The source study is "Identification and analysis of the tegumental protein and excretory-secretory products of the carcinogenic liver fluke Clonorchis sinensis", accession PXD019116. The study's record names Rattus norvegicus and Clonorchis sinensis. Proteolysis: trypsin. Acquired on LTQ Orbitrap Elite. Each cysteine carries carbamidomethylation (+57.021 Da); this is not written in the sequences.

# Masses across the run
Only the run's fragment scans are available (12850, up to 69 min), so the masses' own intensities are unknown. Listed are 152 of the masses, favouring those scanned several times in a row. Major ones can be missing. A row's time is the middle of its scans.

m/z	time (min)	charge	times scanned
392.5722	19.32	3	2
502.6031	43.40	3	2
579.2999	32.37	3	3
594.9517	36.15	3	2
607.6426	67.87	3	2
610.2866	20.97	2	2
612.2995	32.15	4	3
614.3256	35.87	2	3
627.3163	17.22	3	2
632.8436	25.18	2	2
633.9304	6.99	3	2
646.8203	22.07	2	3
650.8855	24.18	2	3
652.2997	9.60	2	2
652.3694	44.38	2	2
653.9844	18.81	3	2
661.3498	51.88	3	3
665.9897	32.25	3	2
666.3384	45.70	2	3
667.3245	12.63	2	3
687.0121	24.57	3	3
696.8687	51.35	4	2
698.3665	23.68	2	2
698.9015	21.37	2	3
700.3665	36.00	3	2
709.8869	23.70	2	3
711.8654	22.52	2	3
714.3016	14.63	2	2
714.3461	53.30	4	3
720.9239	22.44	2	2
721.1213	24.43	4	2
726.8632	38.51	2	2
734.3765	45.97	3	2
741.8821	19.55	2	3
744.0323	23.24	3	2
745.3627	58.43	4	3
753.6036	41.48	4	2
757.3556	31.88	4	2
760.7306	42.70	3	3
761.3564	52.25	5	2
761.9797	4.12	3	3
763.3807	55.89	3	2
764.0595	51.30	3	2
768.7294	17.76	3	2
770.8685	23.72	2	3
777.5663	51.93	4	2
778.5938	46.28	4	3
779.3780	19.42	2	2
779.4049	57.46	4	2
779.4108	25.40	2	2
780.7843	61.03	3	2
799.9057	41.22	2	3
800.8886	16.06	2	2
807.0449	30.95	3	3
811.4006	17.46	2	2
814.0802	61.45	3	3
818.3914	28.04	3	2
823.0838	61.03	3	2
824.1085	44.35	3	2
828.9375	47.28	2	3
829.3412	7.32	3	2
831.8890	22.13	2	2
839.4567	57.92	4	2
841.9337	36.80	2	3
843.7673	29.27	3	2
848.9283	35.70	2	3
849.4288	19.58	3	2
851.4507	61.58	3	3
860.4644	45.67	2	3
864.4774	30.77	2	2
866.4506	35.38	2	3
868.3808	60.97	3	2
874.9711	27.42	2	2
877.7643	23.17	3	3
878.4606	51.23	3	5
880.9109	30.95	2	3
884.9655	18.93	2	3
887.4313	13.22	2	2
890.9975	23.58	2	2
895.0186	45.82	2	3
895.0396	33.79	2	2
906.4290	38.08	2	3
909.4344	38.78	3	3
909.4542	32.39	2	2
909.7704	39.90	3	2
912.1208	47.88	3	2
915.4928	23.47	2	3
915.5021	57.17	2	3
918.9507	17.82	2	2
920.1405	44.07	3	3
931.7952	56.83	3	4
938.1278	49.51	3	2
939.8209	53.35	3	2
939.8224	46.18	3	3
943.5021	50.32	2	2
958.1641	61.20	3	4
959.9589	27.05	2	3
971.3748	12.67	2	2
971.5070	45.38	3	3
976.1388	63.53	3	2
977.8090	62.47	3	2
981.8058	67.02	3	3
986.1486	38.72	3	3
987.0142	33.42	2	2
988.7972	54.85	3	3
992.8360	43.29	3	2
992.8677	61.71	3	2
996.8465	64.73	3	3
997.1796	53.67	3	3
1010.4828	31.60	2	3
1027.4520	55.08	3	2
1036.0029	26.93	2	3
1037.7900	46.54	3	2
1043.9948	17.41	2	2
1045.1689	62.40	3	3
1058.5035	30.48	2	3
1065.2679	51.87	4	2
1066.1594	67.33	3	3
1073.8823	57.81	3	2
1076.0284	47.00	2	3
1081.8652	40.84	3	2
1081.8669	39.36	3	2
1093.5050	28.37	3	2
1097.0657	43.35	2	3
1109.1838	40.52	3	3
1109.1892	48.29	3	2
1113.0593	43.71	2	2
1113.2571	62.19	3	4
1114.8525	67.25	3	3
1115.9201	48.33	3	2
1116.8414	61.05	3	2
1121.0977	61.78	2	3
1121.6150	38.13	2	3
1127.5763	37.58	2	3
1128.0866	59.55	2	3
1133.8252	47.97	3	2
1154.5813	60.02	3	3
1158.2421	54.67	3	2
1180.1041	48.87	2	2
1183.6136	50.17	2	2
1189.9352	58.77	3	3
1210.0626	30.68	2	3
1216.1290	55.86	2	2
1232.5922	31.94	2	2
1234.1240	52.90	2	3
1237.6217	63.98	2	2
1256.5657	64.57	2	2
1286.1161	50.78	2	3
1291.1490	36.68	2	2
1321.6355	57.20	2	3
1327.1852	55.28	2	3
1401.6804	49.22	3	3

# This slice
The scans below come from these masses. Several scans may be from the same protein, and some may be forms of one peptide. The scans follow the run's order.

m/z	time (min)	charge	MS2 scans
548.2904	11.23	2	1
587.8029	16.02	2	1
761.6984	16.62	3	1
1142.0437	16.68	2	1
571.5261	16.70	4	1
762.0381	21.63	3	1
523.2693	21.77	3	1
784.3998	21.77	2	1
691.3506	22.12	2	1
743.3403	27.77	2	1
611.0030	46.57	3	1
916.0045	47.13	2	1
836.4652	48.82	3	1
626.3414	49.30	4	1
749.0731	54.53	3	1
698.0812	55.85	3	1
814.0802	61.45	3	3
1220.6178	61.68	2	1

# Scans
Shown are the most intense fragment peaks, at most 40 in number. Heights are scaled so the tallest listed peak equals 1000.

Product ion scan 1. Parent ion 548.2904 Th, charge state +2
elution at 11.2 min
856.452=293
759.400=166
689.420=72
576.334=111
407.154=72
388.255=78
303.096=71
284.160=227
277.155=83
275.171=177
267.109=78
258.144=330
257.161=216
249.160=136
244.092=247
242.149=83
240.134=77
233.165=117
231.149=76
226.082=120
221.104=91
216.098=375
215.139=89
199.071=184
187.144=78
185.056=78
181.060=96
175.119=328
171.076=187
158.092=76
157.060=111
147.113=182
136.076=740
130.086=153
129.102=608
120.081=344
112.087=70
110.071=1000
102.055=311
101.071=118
Fragment matches: y1 (147.113), y2 (275.171), y3 (388.255), y5 (576.334), y6 (689.420), b2 (244.092), b3 (407.154), y1-H2O (129.102), y1-NH3 (130.086), y2-H2O (257.161), y2-NH3 (258.144), b2-H2O (226.082), a2 (216.098), immonium Q (101.071), immonium E (102.055), immonium Y (136.076)
Suggested sequence: NEYLSTIQK
Certainty: 99%
Alternative assignments: none found
Source protein: Malate dehydrogenase, cytoplasmic (CSKR_111940, Q5DM86)

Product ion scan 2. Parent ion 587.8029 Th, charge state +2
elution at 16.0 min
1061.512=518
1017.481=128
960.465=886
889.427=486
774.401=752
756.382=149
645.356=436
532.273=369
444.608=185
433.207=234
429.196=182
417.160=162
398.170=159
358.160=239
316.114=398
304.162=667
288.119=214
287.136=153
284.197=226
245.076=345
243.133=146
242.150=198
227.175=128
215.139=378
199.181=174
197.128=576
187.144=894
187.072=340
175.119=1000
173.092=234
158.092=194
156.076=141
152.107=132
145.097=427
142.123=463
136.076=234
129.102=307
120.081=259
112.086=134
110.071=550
Fragment matches: y1 (175.119), y2 (304.162), y3 (433.207), y4 (532.273), y5 (645.356), y6 (774.401), y7 (889.427), y8 (960.465), y9 (1061.512), b2 (215.139), y1-NH3 (158.092), y2-NH3 (287.136), b2-H2O (197.128), a2 (187.144), int. TA-CO (145.097), int. TA (173.092), int. AD (187.072), int. EL (243.133), int. DE (245.076), int. TAD (288.119), int. ADE (316.114), int. DEL (358.160), int. TADE (417.160), int. ADEL (429.196), immonium R-NH3 (112.086)
Suggested sequence: ITADELVEER
Certainty: 99%
Alternative assignments: none found
Source protein: Malate dehydrogenase, cytoplasmic (CSKR_111940, Q5DM86)

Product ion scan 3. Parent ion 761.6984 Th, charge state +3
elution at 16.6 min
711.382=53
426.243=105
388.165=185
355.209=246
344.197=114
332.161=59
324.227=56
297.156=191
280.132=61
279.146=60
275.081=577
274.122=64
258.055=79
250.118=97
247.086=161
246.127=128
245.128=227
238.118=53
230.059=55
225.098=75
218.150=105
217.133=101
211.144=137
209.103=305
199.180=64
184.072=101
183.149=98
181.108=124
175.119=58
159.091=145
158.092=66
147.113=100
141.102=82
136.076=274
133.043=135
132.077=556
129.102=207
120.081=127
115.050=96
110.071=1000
Fragment matches: y1 (147.113), y2 (218.150), y3 (355.209), y4 (426.243), y7 (711.382), b2 (275.081), b3 (388.165), y1-H2O (129.102), b2-NH3 (258.055), a2 (247.086), int. AH-CO (181.108), int. AH (209.103), int. HS (225.098), int. CI-CO (246.127), int. CI (274.122), immonium H (110.071), immonium F (120.081), immonium C(cam) (133.043), immonium W (159.091)
Suggested sequence: NCIIWGNHSNTQFADVAHAK
Certainty: 90%
Alternative assignments: none found
Source protein: Malate dehydrogenase, cytoplasmic (CSKR_111940, Q5DM86)

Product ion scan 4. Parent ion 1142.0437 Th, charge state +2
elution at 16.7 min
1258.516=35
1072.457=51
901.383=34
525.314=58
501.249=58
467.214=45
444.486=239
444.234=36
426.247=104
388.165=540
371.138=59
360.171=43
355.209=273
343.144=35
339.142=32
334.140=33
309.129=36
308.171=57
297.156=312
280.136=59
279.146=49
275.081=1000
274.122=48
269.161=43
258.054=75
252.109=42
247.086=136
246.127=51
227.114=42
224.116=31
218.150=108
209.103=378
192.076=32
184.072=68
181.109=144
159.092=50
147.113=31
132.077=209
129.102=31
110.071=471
The same neutral mass as scan 3, at another charge and at about the same time. Recurring here: scan 3's b2, b3, y1, y2, y3 and y4.
Fragment matches: y1 (147.113), y2 (218.150), y3 (355.209), y4 (426.247), y5 (525.314), b2 (275.081), b3 (388.165), b4 (501.249), y1-H2O (129.102), b2-NH3 (258.054), b3-NH3 (371.138), a2 (247.086), a3 (360.171), int. AH-CO (181.109), int. AH (209.103), int. NH-CO (224.116), int. CI-CO (246.127), int. NH (252.109), int. CI (274.122), int. VAH (308.171), int. GNH (309.129), int. FAD (334.140), int. NHS (339.142), immonium H (110.071), immonium W (159.092)
Suggested sequence: NCIIWGNHSNTQFADVAHAK
Certainty: 90%
Alternative assignments: none found
Source protein: Malate dehydrogenase, cytoplasmic (CSKR_111940, Q5DM86)

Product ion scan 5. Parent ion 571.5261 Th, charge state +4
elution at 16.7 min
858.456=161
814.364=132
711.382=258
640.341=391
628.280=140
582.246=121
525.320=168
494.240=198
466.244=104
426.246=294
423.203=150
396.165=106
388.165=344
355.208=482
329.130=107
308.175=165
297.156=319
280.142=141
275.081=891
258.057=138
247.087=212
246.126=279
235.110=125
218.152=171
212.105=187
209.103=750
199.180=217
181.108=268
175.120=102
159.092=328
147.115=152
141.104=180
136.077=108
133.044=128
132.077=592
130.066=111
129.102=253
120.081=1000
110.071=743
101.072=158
The same neutral mass as scan 3, at another charge and at about the same time. Recurring here: scan 3's b2, b3, y1, y2, y3, y4 and y7.
Fragment matches: y1 (147.115), y2 (218.152), y3 (355.208), y4 (426.246), y5 (525.320), y6 (640.341), y7 (711.382), y8 (858.456), b2 (275.081), b3 (388.165), y1-H2O (129.102), b2-NH3 (258.057), a2 (247.087), int. AH-CO (181.108), int. AH (209.103), int. AHA (280.142), int. VAH (308.175), int. GNHS (396.165), int. DVAH (423.203), immonium Q (101.072), immonium H (110.071), immonium F (120.081), immonium C(cam) (133.044), immonium W (159.092)
Suggested sequence: NCIIWGNHSNTQFADVAHAK
Certainty: 99%
Alternative assignments: none found
Source protein: Malate dehydrogenase, cytoplasmic (CSKR_111940, Q5DM86)

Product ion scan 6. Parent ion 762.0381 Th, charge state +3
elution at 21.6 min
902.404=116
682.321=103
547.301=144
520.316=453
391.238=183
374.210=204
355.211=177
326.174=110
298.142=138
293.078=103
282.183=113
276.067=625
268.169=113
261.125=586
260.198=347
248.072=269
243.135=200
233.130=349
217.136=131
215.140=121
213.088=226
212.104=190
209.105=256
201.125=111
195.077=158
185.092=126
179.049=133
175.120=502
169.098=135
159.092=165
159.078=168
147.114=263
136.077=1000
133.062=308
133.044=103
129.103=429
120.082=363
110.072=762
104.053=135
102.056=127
Fragment matches: none
Suggested sequence: not identified

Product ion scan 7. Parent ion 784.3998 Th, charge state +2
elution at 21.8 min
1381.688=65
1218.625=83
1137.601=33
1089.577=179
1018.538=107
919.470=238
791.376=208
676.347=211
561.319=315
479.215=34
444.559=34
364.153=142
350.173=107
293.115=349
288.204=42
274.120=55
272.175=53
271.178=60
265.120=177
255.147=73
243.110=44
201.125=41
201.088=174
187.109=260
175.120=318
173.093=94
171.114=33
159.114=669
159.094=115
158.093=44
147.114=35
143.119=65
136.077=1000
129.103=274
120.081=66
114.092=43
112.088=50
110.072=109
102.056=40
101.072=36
Fragment matches: y1 (175.120), y2 (288.204), y4 (561.319), y5 (676.347), y6 (791.376), y7 (919.470), y8 (1018.538), y9 (1089.577), y10 (1218.625), y11 (1381.688), b2 (187.109), b3 (350.173), b4 (479.215), y1-NH3 (158.093), y2-NH3 (271.178), a2 (159.114), int. AV-CO (143.119), int. AV (171.114), int. EA-CO (173.093), int. EA (201.088), int. YE-CO (265.120), int. SW (274.120), int. YE (293.115), int. YEA (364.153), immonium E (102.056), immonium R-NH3 (112.088), immonium Y (136.077), immonium W (159.094)
Suggested sequence: SVYEAVKDDSWIR
Certainty: 99%
Alternative assignments: none found
Source protein: Malate dehydrogenase, cytoplasmic (CSKR_111940, Q5DM86)

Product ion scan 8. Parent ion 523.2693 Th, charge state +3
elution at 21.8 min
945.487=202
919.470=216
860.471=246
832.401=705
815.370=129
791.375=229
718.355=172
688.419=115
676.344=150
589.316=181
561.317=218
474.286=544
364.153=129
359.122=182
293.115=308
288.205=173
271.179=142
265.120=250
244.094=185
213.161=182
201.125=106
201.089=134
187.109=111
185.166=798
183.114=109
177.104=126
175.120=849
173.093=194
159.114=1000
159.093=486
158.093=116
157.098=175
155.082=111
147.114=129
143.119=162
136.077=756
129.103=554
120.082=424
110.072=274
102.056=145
Same neutral mass as scan 7, at another charge and at about the same time. The peaks in common include that scan's b2, y1, y2, y4, y5, y6 and y7.
Fragment matches: y1 (175.120), y2 (288.205), y3 (474.286), y4 (561.317), y5 (676.344), y6 (791.375), y7 (919.470), b2 (187.109), y1-NH3 (158.093), y2-NH3 (271.179), a2 (159.114), int. EA-CO (173.093), int. EA (201.089), int. YE-CO (265.120), int. YE (293.115), int. YEA (364.153), immonium E (102.056), immonium Y (136.077), immonium W (159.093)
Suggested sequence: SVYEAVKDDSWIR
Certainty: 99%
Alternative assignments: none found
Source protein: Malate dehydrogenase, cytoplasmic (CSKR_111940, Q5DM86)

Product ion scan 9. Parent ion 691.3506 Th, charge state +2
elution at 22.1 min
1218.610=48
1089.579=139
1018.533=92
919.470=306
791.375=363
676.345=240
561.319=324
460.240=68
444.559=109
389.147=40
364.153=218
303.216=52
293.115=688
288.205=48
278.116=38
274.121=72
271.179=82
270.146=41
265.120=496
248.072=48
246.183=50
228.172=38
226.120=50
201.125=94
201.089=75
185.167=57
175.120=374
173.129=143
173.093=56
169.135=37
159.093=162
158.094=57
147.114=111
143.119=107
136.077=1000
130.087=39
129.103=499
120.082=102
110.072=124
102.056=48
Relative to scan 7, the neutral mass is about 186.10 Da lighter. Shared peaks include that scan's y2, y4, y5, y6, y7, y8, y9 and y10. Shifted by that mass: scan 7's b4 to 293.115 (b2 here).
Fragment matches: y1 (175.120), y2 (288.205), y4 (561.319), y5 (676.345), y6 (791.375), y7 (919.470), y7 2+ (460.240), y8 (1018.533), y9 (1089.579), y10 (1218.610), b2 (293.115), b3 (364.153), y1-NH3 (158.094), y2-NH3 (271.179), a2 (265.120), int. EA-CO (173.093), int. EA (201.089), int. VK (228.172), int. SW (274.121), int. DSW (389.147), immonium E (102.056), immonium Y (136.077), immonium W (159.093)
Suggested sequence: YEAVKDDSWIR
Certainty: 99%
Alternative assignments: none found
Source protein: Malate dehydrogenase, cytoplasmic (CSKR_111940, Q5DM86)

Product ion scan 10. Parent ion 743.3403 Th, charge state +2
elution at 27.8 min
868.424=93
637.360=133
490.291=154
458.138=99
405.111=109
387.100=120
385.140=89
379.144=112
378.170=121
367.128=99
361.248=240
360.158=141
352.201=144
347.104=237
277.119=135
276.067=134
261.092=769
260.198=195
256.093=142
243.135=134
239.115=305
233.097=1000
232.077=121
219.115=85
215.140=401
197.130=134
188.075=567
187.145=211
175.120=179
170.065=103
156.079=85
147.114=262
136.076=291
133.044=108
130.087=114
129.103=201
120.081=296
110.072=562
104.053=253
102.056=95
Fragment matches: y1 (147.114), y2 (260.198), y3 (361.248), y4 (490.291), y5 (637.360), y7 (868.424), b2 (261.092), y1-H2O (129.103), y1-NH3 (130.087), a2 (233.097), int. DCA (347.104), int. FET-H2O (360.158), int. FET (378.170), int. CAF (379.144), int. EDC-H2O (387.100), int. EDC (405.111), immonium E (102.056), immonium M (104.053), immonium F (120.081), immonium C(cam) (133.044)
Suggested sequence: MELEDCAFETLK
Certainty: 99%
Alternative assignments: none found
Source protein: Malate dehydrogenase, cytoplasmic (CSKR_111940, Q5DM86)

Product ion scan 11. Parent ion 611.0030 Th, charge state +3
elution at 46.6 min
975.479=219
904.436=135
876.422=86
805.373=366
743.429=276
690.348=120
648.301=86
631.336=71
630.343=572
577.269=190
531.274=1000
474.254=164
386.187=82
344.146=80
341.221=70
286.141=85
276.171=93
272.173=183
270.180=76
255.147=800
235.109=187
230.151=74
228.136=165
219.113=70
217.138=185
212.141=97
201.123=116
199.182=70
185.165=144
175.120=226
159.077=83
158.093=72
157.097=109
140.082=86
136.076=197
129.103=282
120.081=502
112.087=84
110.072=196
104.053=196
Fragment matches: y1 (175.120), y2 (272.173), y4 (474.254), y5 (531.274), y6 (630.343), y7 (743.429), b5 (577.269), b6 (690.348), b7 (805.373), b8 (904.436), b9 (975.479), y1-NH3 (158.093), y2-NH3 (255.147), y3-NH3 (386.187), a2 (159.077), int. VG-CO (129.103), int. VG (157.097), int. AF (219.113), int. VGA (228.136), int. FK (276.171), int. DVA (286.141), int. LVGA (341.221), int. DID (344.146), immonium M (104.053), immonium R-NH3 (112.087), immonium F (120.081)
Suggested sequence: DAFKDIDVALLVGAMPR
Certainty: 99%
Alternative assignments: none found
Source protein: Malate dehydrogenase, cytoplasmic (CSKR_111940, Q5DM86)

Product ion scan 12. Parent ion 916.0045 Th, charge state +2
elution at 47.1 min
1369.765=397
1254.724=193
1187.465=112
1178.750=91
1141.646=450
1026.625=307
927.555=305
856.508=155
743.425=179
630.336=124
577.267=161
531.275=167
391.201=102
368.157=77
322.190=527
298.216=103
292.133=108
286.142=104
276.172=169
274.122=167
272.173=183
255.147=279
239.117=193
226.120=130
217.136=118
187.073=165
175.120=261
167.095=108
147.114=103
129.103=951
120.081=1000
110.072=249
The same neutral mass as scan 11, at another charge. Recurring here: that scan's b5, y1, y2, y5, y6 and y7.
Fragment matches: y1 (175.120), y2 (272.173), y5 (531.275), y6 (630.336), y7 (743.425), y8 (856.508), y9 (927.555), y10 (1026.625), y11 (1141.646), y12 (1254.724), y13 (1369.765), b2 (187.073), b5 (577.267), y2-NH3 (255.147), int. FK (276.172), int. DVA (286.142), int. ALL (298.216), int. FKD (391.201), immonium F (120.081)
Suggested sequence: DAFKDIDVALLVGAMPR
Certainty: 99%
Alternative assignments: none found
Source protein: Malate dehydrogenase, cytoplasmic (CSKR_111940, Q5DM86)

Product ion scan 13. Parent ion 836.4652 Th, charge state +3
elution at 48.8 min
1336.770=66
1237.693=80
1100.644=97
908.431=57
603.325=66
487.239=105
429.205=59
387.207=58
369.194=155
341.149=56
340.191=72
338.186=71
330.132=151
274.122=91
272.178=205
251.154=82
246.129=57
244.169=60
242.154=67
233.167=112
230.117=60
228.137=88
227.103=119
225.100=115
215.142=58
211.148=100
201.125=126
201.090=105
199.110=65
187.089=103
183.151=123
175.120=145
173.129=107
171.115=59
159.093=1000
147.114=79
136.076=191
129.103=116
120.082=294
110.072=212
Fragment matches: y1 (175.120), y6 (603.325), y11 (1100.644), y12 (1237.693), y13 (1336.770), a2 (233.167), int. HSI (338.186), immonium H (110.072), immonium F (120.082), immonium Y (136.076)
Suggested sequence: IFQTGAYYNLVHSIALLGATQAR
Certainty: 60%
Alternative assignments: none of these - 40%
Source protein: Uncharacterized protein (CLF_106112, G7YER1), if the peptide is right

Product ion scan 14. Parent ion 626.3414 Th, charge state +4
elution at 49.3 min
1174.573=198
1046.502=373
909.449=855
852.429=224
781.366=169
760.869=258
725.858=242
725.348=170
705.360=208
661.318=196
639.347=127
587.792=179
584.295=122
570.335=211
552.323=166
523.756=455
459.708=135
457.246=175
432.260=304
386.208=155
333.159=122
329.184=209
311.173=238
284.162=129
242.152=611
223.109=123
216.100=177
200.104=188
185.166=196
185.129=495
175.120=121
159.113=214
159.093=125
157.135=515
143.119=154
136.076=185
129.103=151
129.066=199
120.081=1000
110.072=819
Fragment matches: y3 (432.260), y6 (705.360), y7 (852.429), y8 (909.449), y9 (1046.502), y9 2+ (523.756), y11 (1174.573), y11 2+ (587.792), y12 2+ (661.318), y14 2+ (725.348), y15 2+ (760.869), b2 (185.129), b3 (242.152), b7 (570.335), y1-H2O (129.103), b7-H2O (552.323), a2 (157.135), int. AG (129.066), int. AGA (200.104), int. SGA (216.100), int. AGLS (329.184), int. GAFG (333.159), immonium H (110.072), immonium F (120.081)
Suggested sequence: LAGLSGALSVIAGAFGAHGFSADREK
Certainty: 90%
Alternative assignments: none found
Source protein: Uncharacterized protein (CLF_106112, G7YER1)

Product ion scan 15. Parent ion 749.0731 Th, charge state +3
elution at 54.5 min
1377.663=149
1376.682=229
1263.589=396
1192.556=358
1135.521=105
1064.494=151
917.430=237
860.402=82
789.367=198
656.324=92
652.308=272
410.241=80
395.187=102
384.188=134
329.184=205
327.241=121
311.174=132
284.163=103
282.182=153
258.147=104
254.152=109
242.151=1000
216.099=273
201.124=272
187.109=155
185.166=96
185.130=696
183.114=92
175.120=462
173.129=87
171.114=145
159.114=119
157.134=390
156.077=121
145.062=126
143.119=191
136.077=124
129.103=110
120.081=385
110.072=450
Relative to scan 14, this peptide measures about 257.14 Da lighter. Recurring here: scan 14's b2 and b3. Moved by the same mass, divided by the ion's charge: that scan's y3 to 175.120 (y1 here), y8 to 652.308 (y6 here), y9 to 789.367 (y7 here), y9 2+ to 395.187 (y7 2+ here), y11 to 917.430 (y9 here).
Fragment matches: y1 (175.120), y6 (652.308), y7 (789.367), y7 2+ (395.187), y8 (860.402), y9 (917.430), y10 (1064.494), y11 (1135.521), y12 (1192.556), y13 (1263.589), y14 (1376.682), b2 (185.130), b3 (242.151), y4-NH3 2+ (216.099), a2 (157.134), int. GL-CO (143.119), int. SG (145.062), int. SV-CO (159.114), int. GL (171.114), int. LS-CO (173.129), int. LS-H2O (183.114), int. SV (187.109), int. LS (201.124), int. GLS (258.147), int. AGLS (329.184), immonium H (110.072), immonium F (120.081)
Suggested sequence: LAGLSGALSVIAGAFGAHGFSADR
Certainty: 98%
Alternative assignments: none found
Source protein: Uncharacterized protein (CLF_106112, G7YER1)

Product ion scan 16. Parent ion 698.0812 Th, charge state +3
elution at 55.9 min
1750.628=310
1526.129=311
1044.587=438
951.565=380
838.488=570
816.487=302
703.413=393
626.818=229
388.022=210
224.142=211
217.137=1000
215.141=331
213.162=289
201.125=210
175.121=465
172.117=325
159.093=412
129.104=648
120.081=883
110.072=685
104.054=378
Fragment matches: y1 (175.121), y7 (703.413), y8 (816.487), y10 (1044.587), b2 (213.162), b7 (838.488), b8 (951.565), int. SL (201.125), int. LT (215.141), immonium M (104.054), immonium H (110.072), immonium F (120.081)
Suggested sequence: VILHLFDIPPMLTSLGGLR
Certainty: 90%
Alternative assignments: none found
Source protein: Malate dehydrogenase, cytoplasmic (CSKR_111940, Q5DM86)

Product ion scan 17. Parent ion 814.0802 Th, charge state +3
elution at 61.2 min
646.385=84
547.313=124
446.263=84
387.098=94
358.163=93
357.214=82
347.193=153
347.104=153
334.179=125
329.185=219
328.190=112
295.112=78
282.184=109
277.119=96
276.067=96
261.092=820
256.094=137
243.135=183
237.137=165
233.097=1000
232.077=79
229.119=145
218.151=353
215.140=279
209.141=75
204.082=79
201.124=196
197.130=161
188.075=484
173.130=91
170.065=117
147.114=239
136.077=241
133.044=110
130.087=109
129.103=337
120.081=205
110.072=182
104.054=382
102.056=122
Fragment matches: y1 (147.114), y2 (218.151), y3 (347.193), y4 (446.263), y5 (547.313), y6 (646.385), b2 (261.092), y1-H2O (129.103), y1-NH3 (130.087), y2-NH3 (201.124), y3-H2O (329.185), a2 (233.097), int. TL-H2O (197.130), int. CA-CO (204.082), int. TL (215.140), int. DI (229.119), int. CA (232.077), int. EL (243.135), int. DC (276.067), int. FE (277.119), int. DIV (328.190), int. DCA (347.104), int. LKD (357.214), int. LED (358.163), immonium E (102.056), immonium M (104.054), immonium F (120.081), immonium C(cam) (133.044)
Suggested sequence: MELEDCAFETLKDIVVTVEAK
Certainty: 90%
Alternative assignments: none found
Source protein: Malate dehydrogenase, cytoplasmic (CSKR_111940, Q5DM86)

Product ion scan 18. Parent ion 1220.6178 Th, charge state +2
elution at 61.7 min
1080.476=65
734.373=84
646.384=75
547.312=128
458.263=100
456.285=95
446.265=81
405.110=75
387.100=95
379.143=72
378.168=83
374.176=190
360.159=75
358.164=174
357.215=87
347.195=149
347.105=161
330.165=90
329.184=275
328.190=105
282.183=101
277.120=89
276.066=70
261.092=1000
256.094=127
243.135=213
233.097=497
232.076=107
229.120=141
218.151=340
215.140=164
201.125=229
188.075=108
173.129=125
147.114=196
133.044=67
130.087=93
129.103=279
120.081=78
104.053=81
Same neutral mass as scan 17, at another charge and at about the same time. Recurring here: that scan's b2, y1, y2, y3, y4, y5 and y6.
Fragment matches: y1 (147.114), y2 (218.151), y3 (347.195), y4 (446.265), y5 (547.312), y6 (646.384), b2 (261.092), b3 (374.176), y1-H2O (129.103), y1-NH3 (130.087), y2-NH3 (201.125), y3-H2O (329.184), y3-NH3 (330.165), a2 (233.097), int. TL (215.140), int. DI (229.120), int. CA (232.076), int. EL (243.135), int. DC (276.066), int. FE (277.120), int. DIV (328.190), int. DCA (347.105), int. LKD (357.215), int. LED (358.164), int. FET-H2O (360.159), int. FET (378.168), int. CAF (379.143), int. EDC-H2O (387.100), int. EDC (405.110), int. KDIV (456.285), int. TLKD (458.263), immonium M (104.053), immonium F (120.081), immonium C(cam) (133.044)
Suggested sequence: MELEDCAFETLKDIVVTVEAK
Certainty: 90%
Alternative assignments: none found
Source protein: Malate dehydrogenase, cytoplasmic (CSKR_111940, Q5DM86)

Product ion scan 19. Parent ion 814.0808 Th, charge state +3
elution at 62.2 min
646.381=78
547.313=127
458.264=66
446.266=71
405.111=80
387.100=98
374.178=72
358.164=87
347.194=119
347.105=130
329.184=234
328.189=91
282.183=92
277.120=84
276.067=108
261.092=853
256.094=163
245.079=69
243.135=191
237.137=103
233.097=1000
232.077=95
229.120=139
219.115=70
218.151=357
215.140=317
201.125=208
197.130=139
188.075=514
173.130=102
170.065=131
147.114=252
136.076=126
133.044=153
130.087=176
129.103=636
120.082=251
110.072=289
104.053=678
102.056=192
Same neutral mass as scan 18, at another charge. Shared peaks include scan 18's b2, b3, y1, y2, y3, y4, y5 and y6.
Fragment matches: y1 (147.114), y2 (218.151), y3 (347.194), y4 (446.266), y5 (547.313), y6 (646.381), b2 (261.092), b3 (374.178), y1-H2O (129.103), y1-NH3 (130.087), y2-NH3 (201.125), y3-H2O (329.184), a2 (233.097), int. TL-H2O (197.130), int. TL (215.140), int. AF (219.115), int. DI (229.120), int. CA (232.077), int. EL (243.135), int. ED (245.079), int. DC (276.067), int. FE (277.120), int. DIV (328.189), int. DCA (347.105), int. LED (358.164), int. EDC-H2O (387.100), int. EDC (405.111), int. TLKD (458.264), immonium E (102.056), immonium M (104.053), immonium F (120.082), immonium C(cam) (133.044)
Suggested sequence: MELEDCAFETLKDIVVTVEAK
Certainty: 90%
Alternative assignments: none found
Source protein: Malate dehydrogenase, cytoplasmic (CSKR_111940, Q5DM86)

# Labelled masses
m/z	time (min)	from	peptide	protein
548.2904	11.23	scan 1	NEYLSTIQK	Malate dehydrogenase, cytoplasmic (Q5DM86)
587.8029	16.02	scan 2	ITADELVEER	Malate dehydrogenase, cytoplasmic (Q5DM86)
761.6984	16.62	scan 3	NCIIWGNHSNTQFADVAHAK	Malate dehydrogenase, cytoplasmic (Q5DM86)
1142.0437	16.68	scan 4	NCIIWGNHSNTQFADVAHAK	Malate dehydrogenase, cytoplasmic (Q5DM86)
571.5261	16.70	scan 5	NCIIWGNHSNTQFADVAHAK	Malate dehydrogenase, cytoplasmic (Q5DM86)
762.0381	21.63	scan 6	unassigned	-
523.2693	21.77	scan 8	SVYEAVKDDSWIR	Malate dehydrogenase, cytoplasmic (Q5DM86)
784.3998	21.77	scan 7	SVYEAVKDDSWIR	Malate dehydrogenase, cytoplasmic (Q5DM86)
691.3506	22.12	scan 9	YEAVKDDSWIR	Malate dehydrogenase, cytoplasmic (Q5DM86)
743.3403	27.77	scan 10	MELEDCAFETLK	Malate dehydrogenase, cytoplasmic (Q5DM86)
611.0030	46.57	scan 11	DAFKDIDVALLVGAMPR	Malate dehydrogenase, cytoplasmic (Q5DM86)
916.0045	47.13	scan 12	DAFKDIDVALLVGAMPR	Malate dehydrogenase, cytoplasmic (Q5DM86)
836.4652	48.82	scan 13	IFQTGAYYNLVHSIALLGATQAR (uncertain)	Uncharacterized protein (G7YER1), if the peptide is right
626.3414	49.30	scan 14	LAGLSGALSVIAGAFGAHGFSADREK	Uncharacterized protein (G7YER1)
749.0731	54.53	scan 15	LAGLSGALSVIAGAFGAHGFSADR	Uncharacterized protein (G7YER1)
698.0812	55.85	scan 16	VILHLFDIPPMLTSLGGLR	Malate dehydrogenase, cytoplasmic (Q5DM86)
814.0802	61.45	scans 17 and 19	MELEDCAFETLKDIVVTVEAK	Malate dehydrogenase, cytoplasmic (Q5DM86)
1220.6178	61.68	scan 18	MELEDCAFETLKDIVVTVEAK	Malate dehydrogenase, cytoplasmic (Q5DM86)

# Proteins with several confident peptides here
- Scans 1, 2, 3, 4, 5, 7, 8, 9, 10, 11, 12, 16, 17, 18 and 19: 9 peptides of Malate dehydrogenase, cytoplasmic (CSKR_111940, Q5DM86). These scans cover residues 36-92, 180-199, 208-229 and 314-323 of its 329 residues.
- Scans 14 and 15: 2 peptides of Uncharacterized protein (CLF_106112, G7YER1). These scans cover residues 218-243 of its 389 residues. Scan 13 may belong here too.